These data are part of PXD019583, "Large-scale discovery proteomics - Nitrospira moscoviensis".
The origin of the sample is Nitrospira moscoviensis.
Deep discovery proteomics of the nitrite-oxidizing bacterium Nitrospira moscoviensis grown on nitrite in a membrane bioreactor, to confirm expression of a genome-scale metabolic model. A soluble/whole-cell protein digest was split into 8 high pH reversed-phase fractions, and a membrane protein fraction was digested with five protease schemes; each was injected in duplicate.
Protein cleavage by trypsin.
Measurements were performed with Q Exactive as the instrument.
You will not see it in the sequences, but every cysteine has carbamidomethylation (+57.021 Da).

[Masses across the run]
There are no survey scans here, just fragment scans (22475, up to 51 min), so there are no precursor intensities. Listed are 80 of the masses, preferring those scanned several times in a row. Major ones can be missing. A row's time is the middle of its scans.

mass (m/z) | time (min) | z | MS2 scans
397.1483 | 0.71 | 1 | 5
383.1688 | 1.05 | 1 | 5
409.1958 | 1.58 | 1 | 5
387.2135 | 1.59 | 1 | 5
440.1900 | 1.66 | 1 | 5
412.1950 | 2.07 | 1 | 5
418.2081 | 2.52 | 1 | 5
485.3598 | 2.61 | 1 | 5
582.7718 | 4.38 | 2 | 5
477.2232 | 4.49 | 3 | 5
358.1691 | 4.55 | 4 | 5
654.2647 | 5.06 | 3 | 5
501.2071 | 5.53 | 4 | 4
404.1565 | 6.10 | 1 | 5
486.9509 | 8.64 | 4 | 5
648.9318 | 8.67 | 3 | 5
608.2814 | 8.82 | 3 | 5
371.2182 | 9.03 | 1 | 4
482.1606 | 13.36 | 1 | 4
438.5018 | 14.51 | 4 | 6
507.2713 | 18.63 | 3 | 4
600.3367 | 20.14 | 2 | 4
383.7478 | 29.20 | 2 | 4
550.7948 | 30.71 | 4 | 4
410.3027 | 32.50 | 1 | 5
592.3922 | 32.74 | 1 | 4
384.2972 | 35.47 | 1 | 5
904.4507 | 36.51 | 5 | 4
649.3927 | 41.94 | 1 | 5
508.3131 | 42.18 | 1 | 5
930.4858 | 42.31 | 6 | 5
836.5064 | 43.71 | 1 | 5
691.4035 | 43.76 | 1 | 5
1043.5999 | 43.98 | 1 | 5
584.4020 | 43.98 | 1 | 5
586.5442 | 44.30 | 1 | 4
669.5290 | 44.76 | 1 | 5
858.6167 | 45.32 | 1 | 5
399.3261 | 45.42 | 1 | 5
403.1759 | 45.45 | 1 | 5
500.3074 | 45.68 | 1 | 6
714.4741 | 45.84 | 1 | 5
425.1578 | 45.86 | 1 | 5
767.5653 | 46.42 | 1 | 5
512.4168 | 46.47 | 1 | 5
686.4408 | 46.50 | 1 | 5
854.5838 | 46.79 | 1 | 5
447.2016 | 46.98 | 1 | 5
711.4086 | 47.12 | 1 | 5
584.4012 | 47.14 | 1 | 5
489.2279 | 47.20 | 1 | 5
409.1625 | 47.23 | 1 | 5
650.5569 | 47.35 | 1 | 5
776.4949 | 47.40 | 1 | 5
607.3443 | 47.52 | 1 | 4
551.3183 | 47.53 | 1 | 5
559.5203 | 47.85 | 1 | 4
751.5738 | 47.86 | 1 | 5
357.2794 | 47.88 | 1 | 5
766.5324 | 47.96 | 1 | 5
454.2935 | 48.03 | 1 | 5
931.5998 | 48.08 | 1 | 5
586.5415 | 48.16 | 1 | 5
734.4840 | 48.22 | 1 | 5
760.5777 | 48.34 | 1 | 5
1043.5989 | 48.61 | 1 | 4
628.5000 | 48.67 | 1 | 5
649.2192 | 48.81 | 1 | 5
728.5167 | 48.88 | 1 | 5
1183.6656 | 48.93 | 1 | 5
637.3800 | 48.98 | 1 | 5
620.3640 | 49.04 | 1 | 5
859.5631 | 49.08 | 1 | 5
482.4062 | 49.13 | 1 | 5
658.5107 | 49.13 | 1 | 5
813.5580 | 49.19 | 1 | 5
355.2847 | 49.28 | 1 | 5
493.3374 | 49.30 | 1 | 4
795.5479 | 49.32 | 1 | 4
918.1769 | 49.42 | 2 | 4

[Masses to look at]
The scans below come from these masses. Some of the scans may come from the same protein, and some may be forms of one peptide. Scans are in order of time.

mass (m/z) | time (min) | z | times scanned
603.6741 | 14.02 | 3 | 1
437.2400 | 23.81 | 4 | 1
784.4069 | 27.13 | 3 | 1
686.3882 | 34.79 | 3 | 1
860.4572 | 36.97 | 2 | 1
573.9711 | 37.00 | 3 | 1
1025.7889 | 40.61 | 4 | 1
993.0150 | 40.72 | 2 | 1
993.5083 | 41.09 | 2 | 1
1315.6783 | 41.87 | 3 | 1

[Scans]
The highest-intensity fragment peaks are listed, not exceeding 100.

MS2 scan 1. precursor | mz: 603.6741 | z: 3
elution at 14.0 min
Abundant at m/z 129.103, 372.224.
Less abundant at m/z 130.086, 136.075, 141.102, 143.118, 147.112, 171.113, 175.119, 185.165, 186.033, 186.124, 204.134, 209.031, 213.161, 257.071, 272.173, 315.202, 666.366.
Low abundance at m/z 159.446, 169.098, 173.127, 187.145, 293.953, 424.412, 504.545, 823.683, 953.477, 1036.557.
Peak annotations: none
Proposed peptide: unassigned

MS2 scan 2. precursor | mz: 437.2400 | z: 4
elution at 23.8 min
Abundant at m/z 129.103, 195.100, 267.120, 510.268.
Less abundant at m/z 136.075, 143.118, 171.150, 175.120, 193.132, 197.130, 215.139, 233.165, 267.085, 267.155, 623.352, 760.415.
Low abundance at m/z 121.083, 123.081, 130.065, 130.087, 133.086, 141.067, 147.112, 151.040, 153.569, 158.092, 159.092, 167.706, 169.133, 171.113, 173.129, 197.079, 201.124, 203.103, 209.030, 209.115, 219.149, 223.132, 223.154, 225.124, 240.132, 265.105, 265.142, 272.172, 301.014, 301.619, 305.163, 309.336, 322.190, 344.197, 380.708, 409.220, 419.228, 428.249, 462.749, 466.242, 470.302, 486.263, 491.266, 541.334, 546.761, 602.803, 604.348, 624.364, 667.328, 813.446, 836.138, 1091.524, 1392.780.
Peak annotations: 510.268 is y4; 623.352 is y5; 143.118 is a2; 175.120 is y1; 760.415 is y6; 409.220 is y3; 158.092 is y1-NH3; 428.249 is internal-GLKE; 380.708 is y6^2+; 602.803 is y10^2+; 171.113 is b2; 541.334 is b5; 305.163 is y2-NH3; 322.190 is y2; 1091.524 is y9; 667.328 is y11^2+
Proposed peptide: LGLKEIDSEHLTSFR as its M+1 isotope - 99%
From: Light-independent protochlorophyllide reductase subunit B-like C-terminal domain-containing protein (NITMOv2_0362, A0A0K2G763)

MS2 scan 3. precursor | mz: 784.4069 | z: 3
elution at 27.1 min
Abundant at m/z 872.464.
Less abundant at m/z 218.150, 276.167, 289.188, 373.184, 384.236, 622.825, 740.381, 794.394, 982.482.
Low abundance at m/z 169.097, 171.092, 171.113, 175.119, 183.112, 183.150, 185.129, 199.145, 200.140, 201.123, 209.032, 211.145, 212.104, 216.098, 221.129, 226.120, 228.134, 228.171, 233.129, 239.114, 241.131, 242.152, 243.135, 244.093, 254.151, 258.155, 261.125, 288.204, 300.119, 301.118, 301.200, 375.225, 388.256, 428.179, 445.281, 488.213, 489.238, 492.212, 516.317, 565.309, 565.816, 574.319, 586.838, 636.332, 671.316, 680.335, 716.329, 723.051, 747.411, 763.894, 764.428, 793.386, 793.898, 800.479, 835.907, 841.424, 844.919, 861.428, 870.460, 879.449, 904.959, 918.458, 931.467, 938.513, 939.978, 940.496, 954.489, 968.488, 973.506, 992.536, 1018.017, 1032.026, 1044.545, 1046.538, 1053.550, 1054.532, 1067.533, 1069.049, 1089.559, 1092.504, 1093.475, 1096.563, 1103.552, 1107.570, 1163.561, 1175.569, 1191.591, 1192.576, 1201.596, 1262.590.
Peak annotations: none
Proposed peptide: unidentified

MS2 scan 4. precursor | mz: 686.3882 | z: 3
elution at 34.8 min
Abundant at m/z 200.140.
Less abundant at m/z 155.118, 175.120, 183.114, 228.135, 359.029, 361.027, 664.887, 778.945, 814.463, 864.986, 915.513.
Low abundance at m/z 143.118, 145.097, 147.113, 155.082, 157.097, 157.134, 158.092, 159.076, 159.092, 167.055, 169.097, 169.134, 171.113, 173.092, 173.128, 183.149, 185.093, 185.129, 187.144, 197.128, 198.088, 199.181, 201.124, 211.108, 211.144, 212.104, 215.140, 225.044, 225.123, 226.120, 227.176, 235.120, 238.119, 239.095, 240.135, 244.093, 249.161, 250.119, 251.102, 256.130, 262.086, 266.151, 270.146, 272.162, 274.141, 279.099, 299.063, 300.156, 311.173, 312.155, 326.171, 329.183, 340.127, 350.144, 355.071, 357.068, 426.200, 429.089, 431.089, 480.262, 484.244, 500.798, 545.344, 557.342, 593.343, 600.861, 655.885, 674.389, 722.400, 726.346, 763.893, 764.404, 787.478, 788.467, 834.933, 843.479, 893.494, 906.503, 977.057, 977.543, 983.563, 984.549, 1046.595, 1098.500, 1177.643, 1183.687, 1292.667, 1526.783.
Peak annotations: 200.140 is a2; 915.513 is y17^2+; 175.120 is y1; 664.887 is y12^2+; 228.135 is b2; 183.114 is internal-SI-H2O; 864.986 is y16^2+; 778.945 is y14^2+; 814.463 is y15^2+; 722.400 is y13^2+; 211.108 is b2-NH3; 545.344 is y5; 311.173 is b3-H2O; 256.130 is internal-TTA-H2O; 983.563 is y9-NH3; 171.113 is internal-IG; 329.183 is b3; 159.076 is internal-GT; 215.140 is internal-LT; 197.128 is internal-LT-H2O; 173.092 is internal-TA; 143.118 is internal-IG-CO; 906.503 is y17-H2O^2+; 157.134 is internal-AL-CO; 201.124 is internal-SI; 145.097 is internal-TA-CO; 158.092 is y1-NH3; 155.082 is internal-TA-H2O; 600.861 is y11^2+; 312.155 is b3-NH3; 1183.687 is y11-NH3; 187.144 is internal-LT-CO; 300.156 is internal-ALD; 655.885 is y12-H2O^2+; 787.478 is y7; 185.129 is internal-AL; 173.128 is internal-SI-CO; 244.093 is internal-DQ; 272.162 is internal-LGT; 500.798 is y9^2+; 274.141 is internal-TTA; 674.389 is y6; 557.342 is y10^2+; 484.244 is b5-NH3
Proposed peptide: NLTTALDQSIGRLELGTVR - 99%
From: ABC-type transport system, ATPase component (NITMOv2_1175, A0A0K2G9F7)

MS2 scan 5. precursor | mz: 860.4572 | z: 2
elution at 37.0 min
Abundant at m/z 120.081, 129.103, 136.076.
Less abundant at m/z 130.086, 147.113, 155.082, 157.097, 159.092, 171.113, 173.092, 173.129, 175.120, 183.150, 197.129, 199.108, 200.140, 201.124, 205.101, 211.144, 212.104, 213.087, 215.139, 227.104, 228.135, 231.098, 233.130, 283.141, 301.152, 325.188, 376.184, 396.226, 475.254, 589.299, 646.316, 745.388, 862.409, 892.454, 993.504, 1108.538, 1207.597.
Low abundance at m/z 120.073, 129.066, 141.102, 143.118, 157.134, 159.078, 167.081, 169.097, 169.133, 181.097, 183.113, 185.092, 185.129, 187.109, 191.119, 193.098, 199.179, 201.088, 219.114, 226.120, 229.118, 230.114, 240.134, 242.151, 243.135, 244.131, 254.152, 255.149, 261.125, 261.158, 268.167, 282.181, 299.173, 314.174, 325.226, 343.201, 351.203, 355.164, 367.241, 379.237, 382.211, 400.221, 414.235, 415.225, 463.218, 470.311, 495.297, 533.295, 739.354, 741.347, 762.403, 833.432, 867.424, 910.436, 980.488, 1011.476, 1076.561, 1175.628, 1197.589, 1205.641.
Peak annotations: 120.081 is F immonium; 129.103 is y1-H2O; 646.316 is y7; 376.184 is y4; 1207.597 is y12; 147.113 is y1; 396.226 is b5-H2O; 325.188 is b4-H2O; 1108.538 is y11; 745.388 is y8; 993.504 is y10; 130.086 is y1-NH3; 475.254 is y5; 301.152 is y3-H2O; 892.454 is y9; 589.299 is y6; 242.151 is b3; 414.235 is b5; 343.201 is b4; 129.066 is b2; 495.297 is b6-H2O; 463.218 is internal-VDTF; 314.174 is internal-VVD; 244.131 is y2-H2O
Proposed peptide: GAITAVVDTFVGNVGGDK - 90%
From: Group 1 truncated hemoglobin (NITMOv2_1993, A0A0K2GBU2)

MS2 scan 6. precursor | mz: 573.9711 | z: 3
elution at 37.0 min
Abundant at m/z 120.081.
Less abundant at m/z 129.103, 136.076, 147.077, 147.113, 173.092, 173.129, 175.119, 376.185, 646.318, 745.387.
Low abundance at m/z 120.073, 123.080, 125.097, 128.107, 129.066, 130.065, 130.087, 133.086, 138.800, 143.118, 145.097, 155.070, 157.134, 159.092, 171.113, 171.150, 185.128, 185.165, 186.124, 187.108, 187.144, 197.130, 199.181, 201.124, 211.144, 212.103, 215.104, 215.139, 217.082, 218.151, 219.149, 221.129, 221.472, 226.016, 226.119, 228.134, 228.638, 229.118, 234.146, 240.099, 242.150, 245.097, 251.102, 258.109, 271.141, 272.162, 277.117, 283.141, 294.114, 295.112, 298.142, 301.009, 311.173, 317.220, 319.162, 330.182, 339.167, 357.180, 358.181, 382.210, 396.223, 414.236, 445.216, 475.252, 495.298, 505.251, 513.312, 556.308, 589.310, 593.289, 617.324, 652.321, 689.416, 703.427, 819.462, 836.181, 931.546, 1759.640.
Same neutral mass as scan 5, in a different charge state and at about the same time. Shared peaks include that scan's b2, b3, b5, y1, y4, y5, y7 and y8.
Peak annotations: 120.081 is F immonium; 129.103 is y1-H2O; 646.318 is y7; 376.185 is y4; 745.387 is y8; 147.113 is y1; 475.252 is y5; 130.087 is y1-NH3; 319.162 is y3; 272.162 is internal-TAV; 271.141 is internal-VGN; 242.150 is b3; 414.236 is b5; 129.066 is b2; 495.298 is b6-H2O; 396.223 is b5-H2O
Proposed peptide: GAITAVVDTFVGNVGGDK - 99%
From: Group 1 truncated hemoglobin (NITMOv2_1993, A0A0K2GBU2)

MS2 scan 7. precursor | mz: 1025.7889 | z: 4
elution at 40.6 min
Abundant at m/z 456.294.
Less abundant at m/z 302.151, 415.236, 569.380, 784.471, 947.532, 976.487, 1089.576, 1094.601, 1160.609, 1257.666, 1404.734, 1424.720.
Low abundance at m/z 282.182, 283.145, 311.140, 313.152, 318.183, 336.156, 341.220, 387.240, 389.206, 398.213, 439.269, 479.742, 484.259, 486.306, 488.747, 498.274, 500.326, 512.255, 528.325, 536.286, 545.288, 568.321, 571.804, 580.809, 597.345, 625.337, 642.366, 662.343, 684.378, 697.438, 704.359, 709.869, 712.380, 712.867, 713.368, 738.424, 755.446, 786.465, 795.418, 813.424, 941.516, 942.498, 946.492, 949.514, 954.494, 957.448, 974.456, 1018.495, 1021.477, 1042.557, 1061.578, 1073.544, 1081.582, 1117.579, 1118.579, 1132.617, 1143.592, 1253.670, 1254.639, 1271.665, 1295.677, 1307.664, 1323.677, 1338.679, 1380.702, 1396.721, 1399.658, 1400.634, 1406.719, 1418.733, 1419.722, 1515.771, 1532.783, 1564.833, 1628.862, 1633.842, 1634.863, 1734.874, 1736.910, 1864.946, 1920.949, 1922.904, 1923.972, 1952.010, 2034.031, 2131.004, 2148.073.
Peak annotations: 456.294 is y4; 1160.609 is b11; 947.532 is y8; 784.471 is y7; 976.487 is b9; 1094.601 is y9; 1424.720 is b13; 1257.666 is y10; 569.380 is y5; 415.236 is internal-PGFL; 302.151 is internal-PGF; 1404.734 is y11; 1089.576 is b10; 1323.677 is b12; 625.337 is b6; 1396.721 is a13; 580.809 is b11^2+; 1920.949 is y16; 697.438 is y6; 283.145 is internal-FY-CO; 795.418 is b8-H2O; 813.424 is b8; 1406.719 is b13-H2O; 479.742 is b9-H2O^2+; 1132.617 is a11; 1295.677 is a12; 311.140 is internal-FY; 545.288 is b10^2+; 439.269 is y4-NH3; 488.747 is b9^2+; 1061.578 is a10; 642.366 is internal-PGFLIN; 713.368 is b13^2+ isotope; 712.867 is b13^2+; 1532.783 is y12; 2148.073 is y18; 1634.863 is y28-H2O^2+; 336.156 is internal-AYT; 1734.874 is y14; 341.220 is internal-LIN; 662.343 is b12^2+; 398.213 is b8-H2O^2+; 1633.842 is y13; 1143.592 is b11-NH3; 571.804 is b11-H2O^2+; 712.380 is b7; 2034.031 is y17; 568.321 is b5; 313.152 is internal-PNT; 704.359 is b13-NH3^2+; 318.183 is internal-GFL; 1952.010 is b18; 536.286 is b10-H2O^2+; 597.345 is a6; 1864.946 is y33-H2O^2+; 684.378 is a7; 282.182 is internal-PIA; 1515.771 is y12-NH3; 1081.582 is b20-NH3^2+
Proposed peptide: RVPNTGSTYLAYTPGFLINLGETTQFYFYSQIPIAR as its M+1 isotope - 98%
From: Transporter (NITMOv2_1616, A0A0K2GAS0)

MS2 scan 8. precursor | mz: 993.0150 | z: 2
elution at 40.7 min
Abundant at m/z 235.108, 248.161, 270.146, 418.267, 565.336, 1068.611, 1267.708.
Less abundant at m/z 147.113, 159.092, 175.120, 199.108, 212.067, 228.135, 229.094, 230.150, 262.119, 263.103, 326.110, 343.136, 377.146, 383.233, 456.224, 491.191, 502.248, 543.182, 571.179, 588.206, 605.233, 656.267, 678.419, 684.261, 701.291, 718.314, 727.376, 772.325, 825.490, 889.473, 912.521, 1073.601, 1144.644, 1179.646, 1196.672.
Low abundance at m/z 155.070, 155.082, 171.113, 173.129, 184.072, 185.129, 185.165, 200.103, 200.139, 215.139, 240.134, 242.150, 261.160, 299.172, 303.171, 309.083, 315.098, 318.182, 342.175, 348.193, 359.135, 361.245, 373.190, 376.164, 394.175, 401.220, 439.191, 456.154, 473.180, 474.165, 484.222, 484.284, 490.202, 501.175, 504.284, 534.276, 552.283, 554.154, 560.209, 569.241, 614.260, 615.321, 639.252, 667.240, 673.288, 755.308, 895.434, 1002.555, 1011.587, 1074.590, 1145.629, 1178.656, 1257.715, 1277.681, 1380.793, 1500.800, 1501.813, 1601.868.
Peak annotations: 565.336 is y5; 248.161 is y2; 235.108 is a2; 418.267 is y4; 1068.611 is y10; 1267.708 is y12; 912.521 is y8; 229.094 is internal-NN; 588.206 is b5-NH3; 1179.646 is y11-NH3; 678.419 is y6; 263.103 is b2; 1196.672 is y11; 605.233 is b5; 701.291 is b6-NH3; 343.136 is internal-NNN; 147.113 is y1; 718.314 is b6; 377.146 is b3; 772.325 is b7-NH3; 230.150 is y2-H2O; 456.224 is internal-NNNL; 228.135 is internal-NL; 491.191 is b4; 825.490 is y7; 262.119 is internal-FN; 215.139 is internal-IT; 342.175 is internal-NNL; 348.193 is internal-SFI; 261.160 is internal-FI; 361.245 is y3; 1011.587 is y9; 185.129 is internal-LA; 490.202 is internal-FNNN; 318.182 is internal-IFG; 200.103 is internal-AQ; 474.165 is b4-NH3; 1380.793 is y13; 376.164 is internal-FNN; 359.135 is b3-H2O; 1178.656 is y11-H2O; 200.139 is internal-NL-CO; 473.180 is b4-H2O; 171.113 is internal-GI; 299.172 is internal-NLA
Proposed peptide: DFNNNLAQGVSFIFGITK - 99%
From: Transporter (NITMOv2_1616, A0A0K2GAS0)

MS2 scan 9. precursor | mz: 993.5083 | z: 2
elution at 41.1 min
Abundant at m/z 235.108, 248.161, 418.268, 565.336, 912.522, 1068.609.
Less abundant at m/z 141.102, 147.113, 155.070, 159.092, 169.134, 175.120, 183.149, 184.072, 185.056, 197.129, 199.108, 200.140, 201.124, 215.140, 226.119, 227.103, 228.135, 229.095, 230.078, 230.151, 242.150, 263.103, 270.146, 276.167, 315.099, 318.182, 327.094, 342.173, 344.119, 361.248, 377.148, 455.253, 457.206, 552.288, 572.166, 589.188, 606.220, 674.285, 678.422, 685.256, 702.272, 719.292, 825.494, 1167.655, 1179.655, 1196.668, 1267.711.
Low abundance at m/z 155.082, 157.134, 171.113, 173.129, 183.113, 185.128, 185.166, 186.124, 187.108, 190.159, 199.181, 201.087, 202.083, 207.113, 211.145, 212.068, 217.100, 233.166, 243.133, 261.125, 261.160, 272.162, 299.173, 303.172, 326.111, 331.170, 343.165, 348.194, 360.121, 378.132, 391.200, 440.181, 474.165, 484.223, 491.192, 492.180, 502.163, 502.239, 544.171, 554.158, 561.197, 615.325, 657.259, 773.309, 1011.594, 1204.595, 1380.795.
Peak annotations: 565.336 is y5; 235.108 is a2; 418.268 is y4; 248.161 is y2; 1068.609 is y10; 912.522 is y8; 1267.711 is y12; 263.103 is b2; 589.188 is b5-NH3; 147.113 is y1; 678.422 is y6; 230.078 is internal-NN(+0.98); 825.494 is y7; 702.272 is b6-NH3; 1179.655 is y11-NH3; 1196.668 is y11; 344.119 is internal-NNN(+0.98); 719.292 is b6; 229.095 is internal-NN; 318.182 is internal-IFG; 230.151 is y2-H2O; 215.140 is internal-IT; 197.129 is internal-IT-H2O; 361.248 is y3; 377.148 is b3; 606.220 is b5; 457.206 is internal-NNN(+0.98)L; 1011.594 is y9; 474.165 is b4-NH3; 348.194 is internal-SFI; 233.166 is internal-FI-CO; 1380.795 is y13; 202.083 is internal-NN(+0.98)-CO; 185.128 is internal-LA; 360.121 is b3-NH3; 171.113 is internal-GI; 391.200 is internal-GVSF; 157.134 is internal-LA-CO; 187.108 is internal-VS; 261.160 is internal-FI; 491.192 is b4; 773.309 is b7-NH3; 272.162 is internal-GIT; 343.165 is internal-NN(+0.98)L
Proposed peptide: DFNNN(+0.98)LAQGVSFIFGITK - 45%; alternatively DFN(+0.98)NNLAQGVSFIFGITK - 30%; alternatively DFNN(+0.98)NLAQGVSFIFGITK - 20%
Too few site-determining ions to place the modification firmly.
From: Transporter (NITMOv2_1616, A0A0K2GAS0)

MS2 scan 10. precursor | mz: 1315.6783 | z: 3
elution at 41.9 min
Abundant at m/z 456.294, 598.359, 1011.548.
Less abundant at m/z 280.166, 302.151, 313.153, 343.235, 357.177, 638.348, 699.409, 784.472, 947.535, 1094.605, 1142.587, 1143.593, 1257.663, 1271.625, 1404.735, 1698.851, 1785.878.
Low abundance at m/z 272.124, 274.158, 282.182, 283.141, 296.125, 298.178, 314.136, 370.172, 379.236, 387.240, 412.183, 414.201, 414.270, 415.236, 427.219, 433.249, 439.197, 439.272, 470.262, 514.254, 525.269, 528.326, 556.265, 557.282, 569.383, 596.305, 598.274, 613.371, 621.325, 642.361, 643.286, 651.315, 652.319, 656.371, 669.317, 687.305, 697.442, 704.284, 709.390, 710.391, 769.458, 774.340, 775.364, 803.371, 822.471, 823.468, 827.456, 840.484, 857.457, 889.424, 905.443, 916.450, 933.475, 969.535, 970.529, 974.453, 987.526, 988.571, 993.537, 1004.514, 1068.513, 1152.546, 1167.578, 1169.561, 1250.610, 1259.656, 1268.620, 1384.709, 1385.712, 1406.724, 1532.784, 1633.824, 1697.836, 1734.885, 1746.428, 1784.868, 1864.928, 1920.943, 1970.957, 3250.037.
Peak annotations: 456.294 is y4; 784.472 is y7; 1257.663 is y10; 1094.605 is y9; 1404.735 is y11; 947.535 is y8; 313.153 is internal-PNT; 302.151 is internal-PGF; 569.383 is y5; 1532.784 is y12; 556.265 is b6; 1920.943 is y16; 1633.824 is y13; 415.236 is internal-PGFL; 916.450 is b9-NH3; 1250.610 is b12-H2O; 1268.620 is b12; 1004.514 is b10; 414.201 is internal-NLGE; 642.361 is internal-PGFLIN; 1734.885 is y14; 1167.578 is b11; 933.475 is b9; 282.182 is internal-PIA; 697.442 is y6; 439.272 is y4-NH3; 370.172 is internal-PNTG; 439.197 is internal-QFY; 1864.928 is y33-H2O^2+; 803.371 is b8-NH3
Proposed peptide: VPNTGSTYLAYTPGFLINLGETTQFYFYSQIPIAR as its M+2 isotope - 95%
From: Transporter (NITMOv2_1616, A0A0K2GAS0)

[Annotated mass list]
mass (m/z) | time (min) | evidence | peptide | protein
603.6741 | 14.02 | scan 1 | no label | -
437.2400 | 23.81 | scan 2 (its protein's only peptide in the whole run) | LGLKEIDSEHLTSFR as its M+1 isotope | Light-independent protochlorophyllide reductase subunit B-like C-terminal domain-containing protein (A0A0K2G763) (rests on one peptide)
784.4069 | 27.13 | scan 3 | no label | -
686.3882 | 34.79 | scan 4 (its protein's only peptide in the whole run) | NLTTALDQSIGRLELGTVR | ABC-type transport system, ATPase component (A0A0K2G9F7) (rests on one peptide)
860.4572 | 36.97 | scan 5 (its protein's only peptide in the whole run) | GAITAVVDTFVGNVGGDK | Group 1 truncated hemoglobin (A0A0K2GBU2) (rests on one peptide)
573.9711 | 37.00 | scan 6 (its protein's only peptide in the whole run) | GAITAVVDTFVGNVGGDK | Group 1 truncated hemoglobin (A0A0K2GBU2) (rests on one peptide)
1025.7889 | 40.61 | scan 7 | RVPNTGSTYLAYTPGFLINLGETTQFYFYSQIPIAR as its M+1 isotope | Transporter (A0A0K2GAS0)
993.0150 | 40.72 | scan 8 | DFNNNLAQGVSFIFGITK | Transporter (A0A0K2GAS0)
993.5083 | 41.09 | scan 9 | DFNNN(+0.98)LAQGVSFIFGITK (site uncertain) | Transporter (A0A0K2GAS0)
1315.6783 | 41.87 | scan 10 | VPNTGSTYLAYTPGFLINLGETTQFYFYSQIPIAR as its M+2 isotope | Transporter (A0A0K2GAS0)

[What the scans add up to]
- Scans 7, 8, 9 and 10: 3 peptides of Transporter (NITMOv2_1616, A0A0K2GAS0). These scans cover residues 301-354 of its 361 residues.